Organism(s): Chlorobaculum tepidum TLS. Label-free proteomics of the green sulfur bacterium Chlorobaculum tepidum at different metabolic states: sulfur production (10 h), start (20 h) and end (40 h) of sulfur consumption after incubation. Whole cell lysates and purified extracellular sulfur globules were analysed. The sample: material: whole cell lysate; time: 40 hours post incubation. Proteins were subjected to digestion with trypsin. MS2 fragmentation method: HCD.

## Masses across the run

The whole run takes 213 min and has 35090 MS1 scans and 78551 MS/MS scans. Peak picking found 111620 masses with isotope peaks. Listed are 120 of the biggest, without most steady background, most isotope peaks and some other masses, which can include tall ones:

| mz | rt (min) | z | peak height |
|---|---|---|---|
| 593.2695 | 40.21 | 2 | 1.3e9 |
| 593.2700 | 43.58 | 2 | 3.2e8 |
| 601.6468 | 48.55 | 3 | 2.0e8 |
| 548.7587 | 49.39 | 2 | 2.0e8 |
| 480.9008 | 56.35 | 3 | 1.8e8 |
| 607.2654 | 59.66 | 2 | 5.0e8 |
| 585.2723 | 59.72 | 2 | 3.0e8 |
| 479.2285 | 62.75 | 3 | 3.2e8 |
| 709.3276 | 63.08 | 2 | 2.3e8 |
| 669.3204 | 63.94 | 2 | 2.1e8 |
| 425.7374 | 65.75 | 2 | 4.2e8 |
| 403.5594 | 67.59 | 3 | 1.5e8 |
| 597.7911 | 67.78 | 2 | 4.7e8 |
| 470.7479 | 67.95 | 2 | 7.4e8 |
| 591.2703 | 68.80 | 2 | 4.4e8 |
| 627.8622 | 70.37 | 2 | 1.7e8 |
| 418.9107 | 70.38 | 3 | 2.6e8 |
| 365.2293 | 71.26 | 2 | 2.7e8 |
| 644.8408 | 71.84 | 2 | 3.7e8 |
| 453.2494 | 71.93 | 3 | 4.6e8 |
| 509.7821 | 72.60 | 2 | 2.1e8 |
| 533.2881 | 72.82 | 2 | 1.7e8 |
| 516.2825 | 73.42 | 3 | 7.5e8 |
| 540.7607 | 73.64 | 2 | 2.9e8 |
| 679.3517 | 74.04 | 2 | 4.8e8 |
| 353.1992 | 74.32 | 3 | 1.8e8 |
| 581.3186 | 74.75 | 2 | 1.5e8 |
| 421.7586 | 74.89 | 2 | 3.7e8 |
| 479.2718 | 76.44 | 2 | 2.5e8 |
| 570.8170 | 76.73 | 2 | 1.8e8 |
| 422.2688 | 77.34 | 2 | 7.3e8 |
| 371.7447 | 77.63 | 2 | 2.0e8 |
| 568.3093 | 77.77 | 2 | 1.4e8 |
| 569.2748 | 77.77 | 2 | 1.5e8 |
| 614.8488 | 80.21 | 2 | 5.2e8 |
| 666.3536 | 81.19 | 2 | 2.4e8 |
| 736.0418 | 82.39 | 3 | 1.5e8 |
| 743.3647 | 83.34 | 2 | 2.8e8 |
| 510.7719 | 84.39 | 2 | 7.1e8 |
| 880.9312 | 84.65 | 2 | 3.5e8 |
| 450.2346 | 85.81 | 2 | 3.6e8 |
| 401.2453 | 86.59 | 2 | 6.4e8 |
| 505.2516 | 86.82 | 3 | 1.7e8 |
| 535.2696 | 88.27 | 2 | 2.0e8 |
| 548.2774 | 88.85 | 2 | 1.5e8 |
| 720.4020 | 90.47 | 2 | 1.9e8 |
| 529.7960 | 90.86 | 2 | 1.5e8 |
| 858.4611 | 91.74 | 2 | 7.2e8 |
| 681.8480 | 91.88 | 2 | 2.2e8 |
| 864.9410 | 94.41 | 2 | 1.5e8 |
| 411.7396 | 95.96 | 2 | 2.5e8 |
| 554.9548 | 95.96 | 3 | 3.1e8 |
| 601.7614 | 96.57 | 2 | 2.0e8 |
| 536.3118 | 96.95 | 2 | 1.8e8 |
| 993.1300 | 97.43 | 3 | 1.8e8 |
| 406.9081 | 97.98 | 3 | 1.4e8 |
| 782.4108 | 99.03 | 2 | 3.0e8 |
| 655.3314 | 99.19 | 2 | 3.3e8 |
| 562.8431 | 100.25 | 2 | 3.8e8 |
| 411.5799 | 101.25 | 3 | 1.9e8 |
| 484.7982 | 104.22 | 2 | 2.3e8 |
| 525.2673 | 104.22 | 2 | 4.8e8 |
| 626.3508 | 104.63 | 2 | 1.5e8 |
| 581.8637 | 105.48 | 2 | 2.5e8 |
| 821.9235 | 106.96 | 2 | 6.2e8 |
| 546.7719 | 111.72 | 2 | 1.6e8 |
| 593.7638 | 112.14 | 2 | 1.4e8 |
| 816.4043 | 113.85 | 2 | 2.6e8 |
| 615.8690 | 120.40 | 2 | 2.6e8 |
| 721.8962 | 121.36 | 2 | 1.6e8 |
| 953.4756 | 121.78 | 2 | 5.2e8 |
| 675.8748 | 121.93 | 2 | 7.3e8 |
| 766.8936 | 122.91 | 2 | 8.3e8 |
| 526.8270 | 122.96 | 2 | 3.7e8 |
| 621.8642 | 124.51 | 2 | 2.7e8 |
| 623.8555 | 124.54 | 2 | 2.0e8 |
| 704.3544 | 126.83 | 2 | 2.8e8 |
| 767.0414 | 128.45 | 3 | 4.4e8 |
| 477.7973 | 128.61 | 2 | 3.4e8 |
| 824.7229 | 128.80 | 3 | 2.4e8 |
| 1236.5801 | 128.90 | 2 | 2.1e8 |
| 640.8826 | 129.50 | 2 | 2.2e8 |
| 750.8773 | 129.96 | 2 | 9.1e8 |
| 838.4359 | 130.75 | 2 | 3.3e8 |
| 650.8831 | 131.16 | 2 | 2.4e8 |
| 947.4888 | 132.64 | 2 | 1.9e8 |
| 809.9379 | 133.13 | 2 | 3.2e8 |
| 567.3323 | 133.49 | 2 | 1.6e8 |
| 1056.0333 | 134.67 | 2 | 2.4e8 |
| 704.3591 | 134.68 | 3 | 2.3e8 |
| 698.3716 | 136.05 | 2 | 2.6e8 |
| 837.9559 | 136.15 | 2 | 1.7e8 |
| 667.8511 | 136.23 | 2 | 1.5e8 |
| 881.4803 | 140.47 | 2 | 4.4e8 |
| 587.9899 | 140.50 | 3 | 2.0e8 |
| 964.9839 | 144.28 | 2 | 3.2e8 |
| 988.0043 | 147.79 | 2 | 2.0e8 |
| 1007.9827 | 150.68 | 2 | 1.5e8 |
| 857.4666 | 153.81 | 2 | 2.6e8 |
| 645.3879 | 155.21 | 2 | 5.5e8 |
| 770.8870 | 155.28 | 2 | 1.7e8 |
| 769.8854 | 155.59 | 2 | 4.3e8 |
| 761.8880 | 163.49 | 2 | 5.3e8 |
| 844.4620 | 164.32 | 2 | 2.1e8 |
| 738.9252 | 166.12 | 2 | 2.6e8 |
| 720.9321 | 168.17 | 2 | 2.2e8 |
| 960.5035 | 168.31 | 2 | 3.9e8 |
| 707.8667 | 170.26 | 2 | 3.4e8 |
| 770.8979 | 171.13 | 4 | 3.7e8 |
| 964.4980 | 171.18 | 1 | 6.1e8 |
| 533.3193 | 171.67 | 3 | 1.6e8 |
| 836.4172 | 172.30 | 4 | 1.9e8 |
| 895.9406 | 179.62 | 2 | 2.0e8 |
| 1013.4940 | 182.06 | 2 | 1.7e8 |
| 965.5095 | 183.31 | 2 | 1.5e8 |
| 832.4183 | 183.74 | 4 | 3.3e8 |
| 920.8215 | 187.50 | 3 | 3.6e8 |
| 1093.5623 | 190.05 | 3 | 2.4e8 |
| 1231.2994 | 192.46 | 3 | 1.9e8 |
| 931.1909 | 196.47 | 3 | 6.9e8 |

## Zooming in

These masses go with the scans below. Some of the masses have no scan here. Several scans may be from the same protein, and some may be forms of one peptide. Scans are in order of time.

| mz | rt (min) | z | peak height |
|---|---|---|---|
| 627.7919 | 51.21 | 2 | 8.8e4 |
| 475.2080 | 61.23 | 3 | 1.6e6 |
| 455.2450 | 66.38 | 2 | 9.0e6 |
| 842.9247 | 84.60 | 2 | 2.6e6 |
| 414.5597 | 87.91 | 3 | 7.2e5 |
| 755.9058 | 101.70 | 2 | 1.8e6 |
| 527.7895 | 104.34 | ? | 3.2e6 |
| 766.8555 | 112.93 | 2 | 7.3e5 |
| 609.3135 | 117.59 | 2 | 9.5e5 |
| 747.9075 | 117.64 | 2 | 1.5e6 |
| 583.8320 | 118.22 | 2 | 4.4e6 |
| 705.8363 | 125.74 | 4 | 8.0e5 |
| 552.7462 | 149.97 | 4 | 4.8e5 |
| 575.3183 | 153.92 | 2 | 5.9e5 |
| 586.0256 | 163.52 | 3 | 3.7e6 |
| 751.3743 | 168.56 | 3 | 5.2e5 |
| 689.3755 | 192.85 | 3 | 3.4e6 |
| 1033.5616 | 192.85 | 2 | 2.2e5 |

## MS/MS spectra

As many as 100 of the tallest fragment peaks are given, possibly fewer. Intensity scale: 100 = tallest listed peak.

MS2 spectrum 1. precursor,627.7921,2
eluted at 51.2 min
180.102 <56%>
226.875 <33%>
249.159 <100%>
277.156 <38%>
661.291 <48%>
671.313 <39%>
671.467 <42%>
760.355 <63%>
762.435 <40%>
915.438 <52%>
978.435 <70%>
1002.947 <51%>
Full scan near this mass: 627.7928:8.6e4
Explained peaks:
661.291 y5
760.355 y6 +V
978.435 y8 +AM(ox)
277.156 b2 +LY
249.159 a2
Call: LYAM(ox)VQENDR, probable, 90%
Protein: Membrane-bound lytic murein transglycosylase, putative (CT0979, Q8KDR6)

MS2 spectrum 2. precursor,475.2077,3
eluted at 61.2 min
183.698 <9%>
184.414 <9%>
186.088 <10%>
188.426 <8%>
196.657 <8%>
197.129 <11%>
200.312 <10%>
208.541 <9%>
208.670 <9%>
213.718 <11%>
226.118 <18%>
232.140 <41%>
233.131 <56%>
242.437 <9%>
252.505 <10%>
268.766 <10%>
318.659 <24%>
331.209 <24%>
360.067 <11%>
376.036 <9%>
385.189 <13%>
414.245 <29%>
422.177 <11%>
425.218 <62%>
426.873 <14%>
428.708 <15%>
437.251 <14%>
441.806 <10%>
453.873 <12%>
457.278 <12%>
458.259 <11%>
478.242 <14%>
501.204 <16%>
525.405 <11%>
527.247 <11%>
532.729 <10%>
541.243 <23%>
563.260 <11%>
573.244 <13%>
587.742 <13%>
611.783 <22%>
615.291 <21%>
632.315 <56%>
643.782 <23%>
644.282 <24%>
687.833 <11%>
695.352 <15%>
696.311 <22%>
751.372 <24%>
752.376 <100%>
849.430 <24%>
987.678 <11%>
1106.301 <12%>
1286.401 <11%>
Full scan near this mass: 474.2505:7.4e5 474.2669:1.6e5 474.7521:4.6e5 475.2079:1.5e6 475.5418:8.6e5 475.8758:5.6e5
Explained peaks: none
Call: unidentified

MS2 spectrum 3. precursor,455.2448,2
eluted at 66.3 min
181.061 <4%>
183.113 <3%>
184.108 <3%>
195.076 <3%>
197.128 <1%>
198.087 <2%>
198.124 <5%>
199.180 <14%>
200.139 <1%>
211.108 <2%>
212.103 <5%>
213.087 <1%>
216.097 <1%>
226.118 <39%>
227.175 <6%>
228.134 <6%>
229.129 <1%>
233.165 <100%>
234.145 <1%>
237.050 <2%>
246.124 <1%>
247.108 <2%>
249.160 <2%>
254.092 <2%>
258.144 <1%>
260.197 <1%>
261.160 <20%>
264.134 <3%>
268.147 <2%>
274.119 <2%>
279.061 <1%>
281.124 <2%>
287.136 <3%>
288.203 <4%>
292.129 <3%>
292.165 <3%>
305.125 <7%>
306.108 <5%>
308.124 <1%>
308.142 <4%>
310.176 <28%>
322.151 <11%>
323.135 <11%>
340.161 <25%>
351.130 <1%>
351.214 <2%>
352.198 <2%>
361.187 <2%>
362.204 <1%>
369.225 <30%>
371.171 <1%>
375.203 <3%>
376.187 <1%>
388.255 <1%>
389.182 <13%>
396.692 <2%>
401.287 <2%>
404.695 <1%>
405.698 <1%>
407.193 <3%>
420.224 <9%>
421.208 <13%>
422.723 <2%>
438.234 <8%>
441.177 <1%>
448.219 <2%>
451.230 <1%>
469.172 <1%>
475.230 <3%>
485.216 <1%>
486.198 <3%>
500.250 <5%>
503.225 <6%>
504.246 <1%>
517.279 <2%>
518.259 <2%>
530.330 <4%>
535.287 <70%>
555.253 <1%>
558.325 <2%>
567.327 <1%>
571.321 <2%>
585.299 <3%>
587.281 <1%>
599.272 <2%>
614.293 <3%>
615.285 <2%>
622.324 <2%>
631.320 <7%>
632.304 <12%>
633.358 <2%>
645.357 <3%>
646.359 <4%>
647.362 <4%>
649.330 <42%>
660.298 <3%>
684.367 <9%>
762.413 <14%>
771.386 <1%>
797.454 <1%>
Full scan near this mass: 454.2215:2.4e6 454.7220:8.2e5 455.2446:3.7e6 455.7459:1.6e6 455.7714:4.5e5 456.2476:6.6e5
Explained peaks:
310.176 y2 +YK
438.234 y3 +Q
535.287 y4 +P
268.147 y4^2
649.330 y5 +N
762.413 y6 +L
261.160 b2 +FL
375.203 b3 +N
292.165 y2-18
420.224 y3-18
421.208 y3-17
517.279 y4-18
518.259 y4-17
632.304 y5-17
233.165 a2
184.108 int(NP-28)
198.124 int(PQ-28)
200.139 int(LN-28)
212.103 int(NP)
226.118 int(PQ)
228.134 int(LN)
264.134 int(QY-28)
292.129 int(QY)
340.161 int(NPQ)
389.182 int(PQY)
503.225 int(NPQY)
Call: FLNPQYK, secure, 99%
Protein: Membrane-bound lytic murein transglycosylase, putative (CT0979, Q8KDR6)

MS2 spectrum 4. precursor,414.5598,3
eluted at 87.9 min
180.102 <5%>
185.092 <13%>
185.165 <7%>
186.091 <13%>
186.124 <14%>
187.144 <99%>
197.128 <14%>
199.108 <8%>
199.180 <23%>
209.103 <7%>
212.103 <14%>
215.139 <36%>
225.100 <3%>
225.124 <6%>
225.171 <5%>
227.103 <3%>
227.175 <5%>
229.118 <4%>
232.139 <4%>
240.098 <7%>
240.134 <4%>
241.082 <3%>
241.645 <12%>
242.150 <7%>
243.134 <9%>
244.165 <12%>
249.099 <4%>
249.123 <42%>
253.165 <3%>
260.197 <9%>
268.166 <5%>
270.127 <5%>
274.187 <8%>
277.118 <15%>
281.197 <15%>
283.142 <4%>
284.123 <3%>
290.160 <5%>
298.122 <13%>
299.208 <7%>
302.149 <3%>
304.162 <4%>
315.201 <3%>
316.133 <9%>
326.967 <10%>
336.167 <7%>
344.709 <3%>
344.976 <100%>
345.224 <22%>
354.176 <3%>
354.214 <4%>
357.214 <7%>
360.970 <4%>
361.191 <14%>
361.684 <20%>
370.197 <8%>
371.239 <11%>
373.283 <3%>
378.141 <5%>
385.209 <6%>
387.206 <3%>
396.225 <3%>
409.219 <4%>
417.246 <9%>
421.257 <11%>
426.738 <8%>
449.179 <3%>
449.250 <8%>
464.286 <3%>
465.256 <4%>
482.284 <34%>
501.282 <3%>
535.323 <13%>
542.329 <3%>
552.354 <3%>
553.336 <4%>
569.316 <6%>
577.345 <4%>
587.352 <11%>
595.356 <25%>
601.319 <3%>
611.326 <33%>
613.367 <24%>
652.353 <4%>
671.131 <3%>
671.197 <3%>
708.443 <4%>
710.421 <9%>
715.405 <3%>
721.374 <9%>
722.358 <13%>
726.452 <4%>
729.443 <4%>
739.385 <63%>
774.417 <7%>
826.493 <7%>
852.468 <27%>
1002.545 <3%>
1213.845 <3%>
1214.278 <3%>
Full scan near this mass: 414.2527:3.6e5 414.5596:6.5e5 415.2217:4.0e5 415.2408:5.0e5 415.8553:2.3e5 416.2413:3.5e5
Explained peaks:
274.187 y2 +VR
345.224 y3 +A
482.284 y4 +H
241.645 y4^2
611.326 y5 +E
739.385 y6 +Q
370.197 y6^2
852.468 y7 +I
426.738 y7^2
277.118 b2 +FE
465.256 y4-17
721.374 y6-18
722.358 y6-17
361.191 y6-18^2
361.684 y6-17^2
249.123 a2
Call: FEIIQEHAVR, secure, 99%
Protein: MPN domain-containing protein (CT1673, Q8KBV9)

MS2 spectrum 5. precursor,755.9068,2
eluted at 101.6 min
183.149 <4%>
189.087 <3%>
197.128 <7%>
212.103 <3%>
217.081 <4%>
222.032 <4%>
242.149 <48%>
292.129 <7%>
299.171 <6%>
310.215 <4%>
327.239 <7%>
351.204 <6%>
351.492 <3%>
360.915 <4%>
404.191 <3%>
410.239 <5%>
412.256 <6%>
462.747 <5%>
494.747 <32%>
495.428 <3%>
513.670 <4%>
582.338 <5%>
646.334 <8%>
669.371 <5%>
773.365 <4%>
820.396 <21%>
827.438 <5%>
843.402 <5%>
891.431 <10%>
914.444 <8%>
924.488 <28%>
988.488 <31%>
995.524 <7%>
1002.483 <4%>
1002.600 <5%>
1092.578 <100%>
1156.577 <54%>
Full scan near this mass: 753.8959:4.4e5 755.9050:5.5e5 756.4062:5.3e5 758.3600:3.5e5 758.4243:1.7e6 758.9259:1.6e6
Explained peaks:
646.334 y5
820.396 y7 +SS
891.431 y8 +A
988.488 y9 +P
494.747 y9^2
1156.577 y11 +PA
242.149 b3 +AGL
582.338 y5-64
669.371 y6-64
827.438 y8-64
924.488 y9-64
462.747 y9-64^2
995.524 y10-64
1092.578 y11-64
212.103 int(PN)
Call: AGLIPAPASSPNM(ox)IR, probable, 90%
Protein: Membrane-bound lytic murein transglycosylase, putative (CT0979, Q8KDR6)

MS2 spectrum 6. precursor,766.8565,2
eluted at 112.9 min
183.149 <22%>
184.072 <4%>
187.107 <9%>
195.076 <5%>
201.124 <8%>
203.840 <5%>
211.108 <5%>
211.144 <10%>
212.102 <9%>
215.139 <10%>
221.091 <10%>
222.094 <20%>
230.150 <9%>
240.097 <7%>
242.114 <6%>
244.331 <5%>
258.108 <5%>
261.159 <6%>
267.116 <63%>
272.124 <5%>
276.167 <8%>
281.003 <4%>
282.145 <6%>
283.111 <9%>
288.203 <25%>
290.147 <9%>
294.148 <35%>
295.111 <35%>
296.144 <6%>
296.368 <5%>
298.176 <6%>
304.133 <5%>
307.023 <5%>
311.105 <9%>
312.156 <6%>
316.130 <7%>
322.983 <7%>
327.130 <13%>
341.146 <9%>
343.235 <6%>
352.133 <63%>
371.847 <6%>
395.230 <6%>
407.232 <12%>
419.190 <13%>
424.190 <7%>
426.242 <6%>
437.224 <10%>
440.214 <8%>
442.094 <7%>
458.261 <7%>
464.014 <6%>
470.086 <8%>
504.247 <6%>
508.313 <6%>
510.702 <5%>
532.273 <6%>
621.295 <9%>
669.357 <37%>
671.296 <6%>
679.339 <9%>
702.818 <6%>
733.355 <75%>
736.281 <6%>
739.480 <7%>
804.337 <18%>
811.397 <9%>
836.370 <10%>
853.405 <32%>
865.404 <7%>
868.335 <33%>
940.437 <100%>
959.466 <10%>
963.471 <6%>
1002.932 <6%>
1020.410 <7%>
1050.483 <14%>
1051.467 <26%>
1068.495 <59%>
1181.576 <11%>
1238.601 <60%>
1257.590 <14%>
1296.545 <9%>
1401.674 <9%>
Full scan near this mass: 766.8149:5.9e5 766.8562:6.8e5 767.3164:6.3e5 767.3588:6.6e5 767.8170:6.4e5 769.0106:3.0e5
Explained peaks:
290.147 y2 +DR
419.190 y3 +E
532.273 y4 +I
679.339 y5 +F
853.405 y7 +SS
940.437 y8 +S
1068.495 y9 +Q
1181.576 y10 +L
1238.601 y11 +G
1401.674 y12 +Y
295.111 b2 +MY
352.133 b3 +G
1050.483 y9-18
1051.467 y9-17
267.116 a2
221.091 int(YG)
261.159 int(FI)
Call: MYGLQSSSFIEDR, secure, 99%
Protein: Membrane-bound lytic murein transglycosylase, putative (CT0979, Q8KDR6)

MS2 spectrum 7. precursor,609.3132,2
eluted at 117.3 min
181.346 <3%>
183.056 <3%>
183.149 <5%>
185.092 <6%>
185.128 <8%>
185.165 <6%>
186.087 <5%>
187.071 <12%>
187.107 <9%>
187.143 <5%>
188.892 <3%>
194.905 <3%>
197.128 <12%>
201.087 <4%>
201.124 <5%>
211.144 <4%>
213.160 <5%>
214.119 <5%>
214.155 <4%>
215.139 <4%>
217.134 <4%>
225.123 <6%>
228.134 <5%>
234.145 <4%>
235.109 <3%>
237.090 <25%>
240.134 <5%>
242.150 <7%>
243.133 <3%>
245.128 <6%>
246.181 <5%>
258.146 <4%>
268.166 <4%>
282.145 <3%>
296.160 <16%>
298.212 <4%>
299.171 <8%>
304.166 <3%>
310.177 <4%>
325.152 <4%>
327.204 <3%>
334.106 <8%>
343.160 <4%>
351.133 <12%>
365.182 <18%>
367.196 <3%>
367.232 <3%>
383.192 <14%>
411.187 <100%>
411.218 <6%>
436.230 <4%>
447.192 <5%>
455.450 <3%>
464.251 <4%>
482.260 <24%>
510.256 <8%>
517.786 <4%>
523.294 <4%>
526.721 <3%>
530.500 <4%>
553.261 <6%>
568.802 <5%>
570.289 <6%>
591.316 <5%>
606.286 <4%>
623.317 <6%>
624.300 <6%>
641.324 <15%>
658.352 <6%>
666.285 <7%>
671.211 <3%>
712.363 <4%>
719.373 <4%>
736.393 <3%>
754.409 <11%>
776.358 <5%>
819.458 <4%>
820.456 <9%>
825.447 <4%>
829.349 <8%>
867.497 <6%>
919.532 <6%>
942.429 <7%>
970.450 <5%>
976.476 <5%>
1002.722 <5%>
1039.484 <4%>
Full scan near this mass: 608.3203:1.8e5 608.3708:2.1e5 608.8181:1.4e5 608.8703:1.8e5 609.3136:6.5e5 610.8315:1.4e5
Explained peaks: none
Call: no confident match

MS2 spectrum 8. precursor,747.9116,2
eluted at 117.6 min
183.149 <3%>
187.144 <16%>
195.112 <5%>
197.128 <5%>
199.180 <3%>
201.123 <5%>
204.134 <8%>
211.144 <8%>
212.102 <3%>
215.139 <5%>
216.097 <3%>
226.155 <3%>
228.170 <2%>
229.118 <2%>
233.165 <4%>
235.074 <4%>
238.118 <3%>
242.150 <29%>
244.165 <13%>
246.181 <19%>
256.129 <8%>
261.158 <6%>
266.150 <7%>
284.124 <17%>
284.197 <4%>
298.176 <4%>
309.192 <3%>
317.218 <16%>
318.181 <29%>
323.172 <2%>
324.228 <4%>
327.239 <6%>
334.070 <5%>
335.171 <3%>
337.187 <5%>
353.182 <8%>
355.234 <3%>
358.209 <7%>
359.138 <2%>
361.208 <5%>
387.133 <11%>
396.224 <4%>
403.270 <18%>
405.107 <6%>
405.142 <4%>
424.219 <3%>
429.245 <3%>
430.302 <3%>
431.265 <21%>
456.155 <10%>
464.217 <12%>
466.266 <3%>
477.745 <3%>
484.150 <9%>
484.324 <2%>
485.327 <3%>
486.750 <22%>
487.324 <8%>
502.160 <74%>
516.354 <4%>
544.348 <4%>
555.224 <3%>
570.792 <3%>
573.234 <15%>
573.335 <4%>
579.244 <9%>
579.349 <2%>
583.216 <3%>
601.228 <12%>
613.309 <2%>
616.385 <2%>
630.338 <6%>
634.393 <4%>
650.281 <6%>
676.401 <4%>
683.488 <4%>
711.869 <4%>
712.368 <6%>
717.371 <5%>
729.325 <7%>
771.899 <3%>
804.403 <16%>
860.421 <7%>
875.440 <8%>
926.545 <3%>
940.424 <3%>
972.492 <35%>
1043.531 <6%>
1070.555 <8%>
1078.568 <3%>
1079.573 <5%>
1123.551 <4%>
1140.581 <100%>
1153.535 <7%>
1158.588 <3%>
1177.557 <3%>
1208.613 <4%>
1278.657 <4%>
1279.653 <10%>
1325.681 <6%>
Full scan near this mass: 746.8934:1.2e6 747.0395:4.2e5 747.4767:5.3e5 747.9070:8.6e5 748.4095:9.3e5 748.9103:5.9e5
Against scan 5, the neutral mass is about 15.99 Da lighter. The peaks in common include that scan's b3. Shifted by that mass, divided by the ion's charge: scan 5's y5 to 630.338, y7 to 804.403, y8 to 875.440, y9 to 972.492, y9^2 to 486.750.
Explained peaks:
630.338 y5
717.371 y6 +S
804.403 y7 +S
875.440 y8 +A
972.492 y9 +P
486.750 y9^2
1043.531 y10 +A
1140.581 y11 +P
570.792 y11^2
242.150 b3 +AGL
355.234 b4 +I
613.309 y5-17
477.745 y9-18^2
1123.551 y11-17
327.239 a4
238.118 int(PAS-18)
256.129 int(PAS)
266.150 int(PAP)
284.197 int(GLI)
324.228 int(LIP)
337.187 int(PAPA)
424.219 int(PAPAS)
Call: AGLIPAPASSPNMIR, secure, 99%
Protein: Membrane-bound lytic murein transglycosylase, putative (CT0979, Q8KDR6)

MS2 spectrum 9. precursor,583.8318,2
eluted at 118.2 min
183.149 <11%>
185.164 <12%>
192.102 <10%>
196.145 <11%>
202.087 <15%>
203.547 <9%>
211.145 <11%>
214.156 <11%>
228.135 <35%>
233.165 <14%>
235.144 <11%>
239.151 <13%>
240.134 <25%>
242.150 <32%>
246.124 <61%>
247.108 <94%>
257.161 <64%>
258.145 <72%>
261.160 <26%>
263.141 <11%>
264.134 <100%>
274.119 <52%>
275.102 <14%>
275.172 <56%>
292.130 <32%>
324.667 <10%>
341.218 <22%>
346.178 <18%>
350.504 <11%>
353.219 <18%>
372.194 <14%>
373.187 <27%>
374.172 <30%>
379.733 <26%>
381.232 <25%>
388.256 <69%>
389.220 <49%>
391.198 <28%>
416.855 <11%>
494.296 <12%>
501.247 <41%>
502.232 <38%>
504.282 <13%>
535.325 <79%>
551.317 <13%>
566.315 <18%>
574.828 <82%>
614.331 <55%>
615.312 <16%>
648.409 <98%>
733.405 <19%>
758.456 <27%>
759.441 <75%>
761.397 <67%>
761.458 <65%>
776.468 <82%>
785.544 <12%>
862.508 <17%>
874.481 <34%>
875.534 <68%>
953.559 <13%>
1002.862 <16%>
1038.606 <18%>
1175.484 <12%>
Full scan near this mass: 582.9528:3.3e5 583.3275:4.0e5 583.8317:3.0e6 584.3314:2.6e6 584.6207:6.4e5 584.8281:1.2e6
Explained peaks:
275.172 y2 +QK
388.256 y3 +L
535.325 y4 +F
648.409 y5 +L
776.468 y6 +Q
875.534 y7 +V
1038.606 y8 +Y
292.130 b2 +QY
391.198 b3 +V
257.161 y2-18
258.145 y2-17
759.441 y6-17
274.119 b2-18
275.102 b2-17
373.187 b3-18
374.172 b3-17
501.247 b4-18
502.232 b4-17
614.331 b5-18
615.312 b5-17
761.397 b6-18
874.481 b7-18
264.134 a2
574.828 precursor-18^2
214.156 int(QL-28)
228.135 int(VQ)
233.165 int(LF-28)
235.144 int(YV-28)
242.150 int(QL)
261.160 int(LF)
263.141 int(YV)
341.218 int(VQL)
389.220 int(QLF)
504.282 int(YVQL)
Call: QYVQLFLQK, secure, 99%
Protein: Membrane-bound lytic murein transglycosylase, putative (CT0979, Q8KDR6)
Likely interfering peptide: AAYTPLGFVTK [z=2] - y4 494.296, y5 551.317, y7 761.458, y8 862.508

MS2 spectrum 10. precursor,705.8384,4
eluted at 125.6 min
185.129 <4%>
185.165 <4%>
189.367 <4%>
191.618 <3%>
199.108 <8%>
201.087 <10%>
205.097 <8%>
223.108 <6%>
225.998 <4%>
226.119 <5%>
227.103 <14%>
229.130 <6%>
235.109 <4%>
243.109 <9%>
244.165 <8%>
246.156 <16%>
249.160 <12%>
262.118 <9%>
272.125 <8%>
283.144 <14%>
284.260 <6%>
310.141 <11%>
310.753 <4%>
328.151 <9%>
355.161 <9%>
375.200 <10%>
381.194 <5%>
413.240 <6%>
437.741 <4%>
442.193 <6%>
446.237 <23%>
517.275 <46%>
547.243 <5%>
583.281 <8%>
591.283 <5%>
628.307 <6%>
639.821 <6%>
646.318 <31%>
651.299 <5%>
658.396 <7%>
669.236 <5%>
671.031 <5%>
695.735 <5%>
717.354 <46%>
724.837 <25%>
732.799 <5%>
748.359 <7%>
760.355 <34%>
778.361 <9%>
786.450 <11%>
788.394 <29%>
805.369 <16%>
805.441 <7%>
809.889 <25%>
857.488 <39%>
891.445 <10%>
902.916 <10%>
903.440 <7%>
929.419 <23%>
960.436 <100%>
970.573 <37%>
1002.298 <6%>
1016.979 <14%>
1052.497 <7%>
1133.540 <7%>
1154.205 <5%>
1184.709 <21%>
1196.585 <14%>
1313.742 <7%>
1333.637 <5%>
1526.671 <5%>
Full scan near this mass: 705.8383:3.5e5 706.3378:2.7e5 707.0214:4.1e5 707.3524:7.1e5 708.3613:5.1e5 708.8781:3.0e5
Explained peaks:
246.156 y2 +AR
375.200 y3 +E
446.237 y4 +A
517.275 y5 +A
646.318 y6 +E
717.354 y7 +A
788.394 y8 +A
929.419 b7
1196.585 b10 +APV
1333.637 b11 +H
724.837 b12^2 +D
760.355 b13^2 +A
809.889 b14^2 +V
902.916 b16^2 +AD
960.436 b17^2 +D
1016.979 b18^2 +I
1052.497 b19^2 +A
229.130 y2-17
628.307 y6-18
283.144 a2
185.129 int(IA)
201.087 int(AE)
272.125 int(AAE)
Call: FYYSRPDAPVHDAVADDIAAEAAEAR, secure, 99%
Protein: VWFA domain-containing protein (CT2279, Q8KA89)

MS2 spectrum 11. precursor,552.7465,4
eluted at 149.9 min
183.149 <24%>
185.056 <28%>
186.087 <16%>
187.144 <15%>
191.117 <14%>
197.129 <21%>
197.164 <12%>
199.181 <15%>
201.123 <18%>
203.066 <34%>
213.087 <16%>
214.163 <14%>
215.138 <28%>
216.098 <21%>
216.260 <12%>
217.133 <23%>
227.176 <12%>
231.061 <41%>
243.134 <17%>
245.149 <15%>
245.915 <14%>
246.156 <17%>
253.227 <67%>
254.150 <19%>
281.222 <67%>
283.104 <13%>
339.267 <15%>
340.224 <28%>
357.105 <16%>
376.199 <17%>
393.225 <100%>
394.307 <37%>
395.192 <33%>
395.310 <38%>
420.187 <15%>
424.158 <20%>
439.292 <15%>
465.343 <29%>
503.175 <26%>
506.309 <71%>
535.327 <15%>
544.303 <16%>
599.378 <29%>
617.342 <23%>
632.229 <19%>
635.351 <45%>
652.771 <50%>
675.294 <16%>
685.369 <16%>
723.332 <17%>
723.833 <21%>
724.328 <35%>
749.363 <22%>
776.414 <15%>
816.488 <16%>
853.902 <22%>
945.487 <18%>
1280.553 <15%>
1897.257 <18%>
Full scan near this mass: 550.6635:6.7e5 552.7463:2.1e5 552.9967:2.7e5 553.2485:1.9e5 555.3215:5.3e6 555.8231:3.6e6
Explained peaks: none
Call: no confident match

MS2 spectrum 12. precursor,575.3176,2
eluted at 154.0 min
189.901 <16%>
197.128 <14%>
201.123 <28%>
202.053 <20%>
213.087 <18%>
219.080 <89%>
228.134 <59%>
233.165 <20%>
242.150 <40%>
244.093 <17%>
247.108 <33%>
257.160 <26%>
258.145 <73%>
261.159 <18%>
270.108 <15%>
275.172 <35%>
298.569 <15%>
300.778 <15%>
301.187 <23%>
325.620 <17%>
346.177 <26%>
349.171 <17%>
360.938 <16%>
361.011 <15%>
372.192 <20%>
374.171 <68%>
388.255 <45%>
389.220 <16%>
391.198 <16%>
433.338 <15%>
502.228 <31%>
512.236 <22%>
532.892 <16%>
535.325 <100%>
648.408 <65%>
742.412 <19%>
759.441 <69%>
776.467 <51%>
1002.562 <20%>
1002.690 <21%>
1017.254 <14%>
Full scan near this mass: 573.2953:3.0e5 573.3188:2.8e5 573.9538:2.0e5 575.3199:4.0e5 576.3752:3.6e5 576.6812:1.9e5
Compared with scan 9, this peptide measures about 17.03 Da lighter. Recurring here: scan 9's y2, y3, y4, y5 and y6. Shifted by that mass: that scan's b3 to 374.171.
Explained peaks:
275.172 y2 +QK
388.255 y3 +L
535.325 y4 +F
648.408 y5 +L
776.467 y6 +Q
374.171 b3 +(pyro)-QYV
502.228 b4 +Q
257.160 y2-18
258.145 y2-17
759.441 y6-17
247.108 a2
346.177 a3
228.134 int(VQ)
233.165 int(LF-28)
242.150 int(QL)
261.159 int(LF)
389.220 int(QLF)
391.198 int(YVQ)
Call: (pyro)-QYVQLFLQK, secure, 99%
Protein: Membrane-bound lytic murein transglycosylase, putative (CT0979, Q8KDR6)

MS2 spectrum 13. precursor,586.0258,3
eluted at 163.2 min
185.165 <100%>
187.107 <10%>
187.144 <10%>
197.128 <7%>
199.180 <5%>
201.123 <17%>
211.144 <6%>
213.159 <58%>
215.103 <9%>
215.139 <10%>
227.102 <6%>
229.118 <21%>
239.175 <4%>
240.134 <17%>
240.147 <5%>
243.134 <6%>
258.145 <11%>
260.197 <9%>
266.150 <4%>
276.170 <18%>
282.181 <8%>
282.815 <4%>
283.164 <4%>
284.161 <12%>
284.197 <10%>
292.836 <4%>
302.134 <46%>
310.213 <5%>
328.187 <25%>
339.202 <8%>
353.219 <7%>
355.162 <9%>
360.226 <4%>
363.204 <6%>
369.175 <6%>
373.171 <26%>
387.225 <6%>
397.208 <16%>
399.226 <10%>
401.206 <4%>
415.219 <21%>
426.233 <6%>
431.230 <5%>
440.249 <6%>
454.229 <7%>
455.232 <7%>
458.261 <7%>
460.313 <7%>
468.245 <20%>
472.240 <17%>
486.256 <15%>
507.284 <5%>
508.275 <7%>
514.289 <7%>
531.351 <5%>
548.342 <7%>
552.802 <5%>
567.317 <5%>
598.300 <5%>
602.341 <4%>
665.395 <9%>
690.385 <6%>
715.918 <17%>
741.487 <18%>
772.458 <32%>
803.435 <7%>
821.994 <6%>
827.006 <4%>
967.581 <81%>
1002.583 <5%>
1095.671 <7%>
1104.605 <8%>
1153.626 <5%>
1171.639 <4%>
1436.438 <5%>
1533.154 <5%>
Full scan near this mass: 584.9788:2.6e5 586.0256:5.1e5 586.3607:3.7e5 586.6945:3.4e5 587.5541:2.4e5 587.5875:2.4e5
Explained peaks:
260.197 y2 +IK
187.144 y3^2 +L
460.313 y4 +S
531.351 y5 +A
741.487 y7 +PL
967.581 y9 +PE
1095.671 y10 +K
548.342 y10^2
665.395 y12^2 +SF
715.918 y13^2 +T
772.458 y14^2 +L
821.994 y15^2 +V
213.159 b2 +IV
185.165 a2
282.181 int(PLA)
363.204 int(SFK)
508.275 int(PEPLA)
Call: IVLTSFKPEPLASLIK, secure, 99%
Protein: VWFA domain-containing protein (CT2279, Q8KA89)

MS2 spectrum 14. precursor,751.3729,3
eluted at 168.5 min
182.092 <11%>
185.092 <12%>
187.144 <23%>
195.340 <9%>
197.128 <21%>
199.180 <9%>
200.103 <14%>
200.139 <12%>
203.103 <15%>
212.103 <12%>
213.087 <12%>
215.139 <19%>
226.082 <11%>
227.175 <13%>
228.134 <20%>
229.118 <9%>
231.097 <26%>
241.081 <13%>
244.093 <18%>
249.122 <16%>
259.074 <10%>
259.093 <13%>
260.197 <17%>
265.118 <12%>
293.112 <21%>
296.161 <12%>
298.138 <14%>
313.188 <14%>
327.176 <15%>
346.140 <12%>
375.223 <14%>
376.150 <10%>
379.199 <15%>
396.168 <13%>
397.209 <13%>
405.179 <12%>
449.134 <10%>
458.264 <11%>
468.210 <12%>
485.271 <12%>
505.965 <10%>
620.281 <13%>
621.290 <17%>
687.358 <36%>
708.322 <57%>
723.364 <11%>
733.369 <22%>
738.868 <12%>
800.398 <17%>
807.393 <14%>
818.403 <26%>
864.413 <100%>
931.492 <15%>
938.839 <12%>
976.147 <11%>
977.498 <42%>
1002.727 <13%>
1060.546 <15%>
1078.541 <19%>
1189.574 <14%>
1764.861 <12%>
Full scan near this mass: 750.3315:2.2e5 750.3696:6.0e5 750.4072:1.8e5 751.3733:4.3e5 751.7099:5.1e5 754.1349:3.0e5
Explained peaks:
260.197 y2 +LK
375.223 y3 +D
621.290 y5 +MD
708.322 y6 +S
807.393 y7 +V
864.413 y8 +G
977.498 y9 +L
1078.541 y10 +T
200.103 b2 +QA
313.188 b3 +L
818.403 b7
931.492 b8 +L
1189.574 y11-18
182.092 b2-18
296.161 b3-17
397.209 b4-17
800.398 b7-18
187.144 int(LT-28)
197.128 int(LT-18)
200.139 int(LN-28)
203.103 int(ET-28)
213.087 int(ET-18)
215.139 int(LT)
226.082 int(NE-18)
228.134 int(LN)
229.118 int(DL)
231.097 int(ET)
244.093 int(NE)
249.122 int(TF)
405.179 int(FEQ)
449.134 int(SMDD)
Call: QALTFEQLNETLGVSMDDLK, secure, 99%
Protein: Membrane-bound lytic murein transglycosylase, putative (CT0979, Q8KDR6)

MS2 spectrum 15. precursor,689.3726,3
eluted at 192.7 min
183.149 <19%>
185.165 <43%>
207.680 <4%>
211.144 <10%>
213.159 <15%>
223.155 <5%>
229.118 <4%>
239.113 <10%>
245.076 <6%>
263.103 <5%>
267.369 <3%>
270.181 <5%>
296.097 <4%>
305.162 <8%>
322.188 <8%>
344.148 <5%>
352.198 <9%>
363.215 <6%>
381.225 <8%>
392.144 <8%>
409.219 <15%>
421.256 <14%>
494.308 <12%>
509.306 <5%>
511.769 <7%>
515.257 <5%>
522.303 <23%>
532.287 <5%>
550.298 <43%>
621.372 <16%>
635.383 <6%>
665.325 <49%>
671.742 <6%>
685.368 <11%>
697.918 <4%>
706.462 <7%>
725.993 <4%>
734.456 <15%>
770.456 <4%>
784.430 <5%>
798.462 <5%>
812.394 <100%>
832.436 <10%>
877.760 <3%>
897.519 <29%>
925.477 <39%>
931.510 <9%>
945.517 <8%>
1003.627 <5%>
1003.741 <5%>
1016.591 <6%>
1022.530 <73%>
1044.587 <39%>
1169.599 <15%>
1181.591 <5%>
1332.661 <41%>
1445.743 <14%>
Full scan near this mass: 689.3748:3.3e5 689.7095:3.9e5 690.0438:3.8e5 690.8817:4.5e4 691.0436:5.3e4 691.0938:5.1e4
Explained peaks:
322.188 y2 +FR
421.256 y3 +V
550.298 y4 +E
665.325 y5 +D
812.394 y6 +F
925.477 y7 +L
1022.530 y8 +P
511.769 y8^2
1169.599 y9 +F
1332.661 y10 +Y
1445.743 y11 +I
213.159 b2 +VL
270.181 b3 +G
621.372 b6 +LTH
734.456 b7 +I
897.519 b8 +Y
1044.587 b9 +F
305.162 y2-17
532.287 y4-18
185.165 a2
706.462 a7
1016.591 a9
183.149 int(PL-28)
211.144 int(PL)
229.118 int(EV)
239.113 int(TH)
245.076 int(DE)
263.103 int(FD)
352.198 int(LTH)
392.144 int(FDE)
409.219 int(GLTH)
Call: VLGLTHIYFPLFDEVFR, secure, 99%
Protein: Membrane-bound lytic murein transglycosylase, putative (CT0979, Q8KDR6)

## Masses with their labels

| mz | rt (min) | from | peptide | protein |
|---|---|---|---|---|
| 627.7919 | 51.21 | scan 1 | LYAM(ox)VQENDR | Membrane-bound lytic murein transglycosylase, putative (Q8KDR6) |
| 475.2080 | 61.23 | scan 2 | unlabelled | - |
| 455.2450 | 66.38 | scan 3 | FLNPQYK | Membrane-bound lytic murein transglycosylase, putative (Q8KDR6) |
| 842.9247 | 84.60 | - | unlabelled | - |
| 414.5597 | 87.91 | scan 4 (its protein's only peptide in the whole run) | FEIIQEHAVR | MPN domain-containing protein (Q8KBV9) (rests on one peptide) |
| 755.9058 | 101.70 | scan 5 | AGLIPAPASSPNM(ox)IR | Membrane-bound lytic murein transglycosylase, putative (Q8KDR6) |
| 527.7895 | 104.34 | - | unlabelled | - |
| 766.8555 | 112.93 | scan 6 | MYGLQSSSFIEDR | Membrane-bound lytic murein transglycosylase, putative (Q8KDR6) |
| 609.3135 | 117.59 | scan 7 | unlabelled | - |
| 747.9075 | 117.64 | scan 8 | AGLIPAPASSPNMIR | Membrane-bound lytic murein transglycosylase, putative (Q8KDR6) |
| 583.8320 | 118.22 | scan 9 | QYVQLFLQK | Membrane-bound lytic murein transglycosylase, putative (Q8KDR6) |
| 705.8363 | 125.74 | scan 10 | FYYSRPDAPVHDAVADDIAAEAAEAR | VWFA domain-containing protein (Q8KA89) |
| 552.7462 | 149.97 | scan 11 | unlabelled | - |
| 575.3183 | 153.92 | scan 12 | (pyro)-QYVQLFLQK | Membrane-bound lytic murein transglycosylase, putative (Q8KDR6) |
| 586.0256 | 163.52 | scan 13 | IVLTSFKPEPLASLIK | VWFA domain-containing protein (Q8KA89) |
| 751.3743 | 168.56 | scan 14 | QALTFEQLNETLGVSMDDLK | Membrane-bound lytic murein transglycosylase, putative (Q8KDR6) |
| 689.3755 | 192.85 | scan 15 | VLGLTHIYFPLFDEVFR | Membrane-bound lytic murein transglycosylase, putative (Q8KDR6) |
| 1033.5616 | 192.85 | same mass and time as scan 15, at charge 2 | VLGLTHIYFPLFDEVFR | Membrane-bound lytic murein transglycosylase, putative (Q8KDR6) |

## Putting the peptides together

- Scans 1, 3, 5, 6, 8, 9, 12, 14 and 15: 7 peptides of Membrane-bound lytic murein transglycosylase, putative (CT0979, Q8KDR6). These scans cover residues 171-187, 228-240, 343-384, 388-396 and 414-423 of its 536 residues.
- Scans 10 and 13: 2 peptides of VWFA domain-containing protein (CT2279, Q8KA89). These scans cover residues 249-264 and 270-295 of its 335 residues.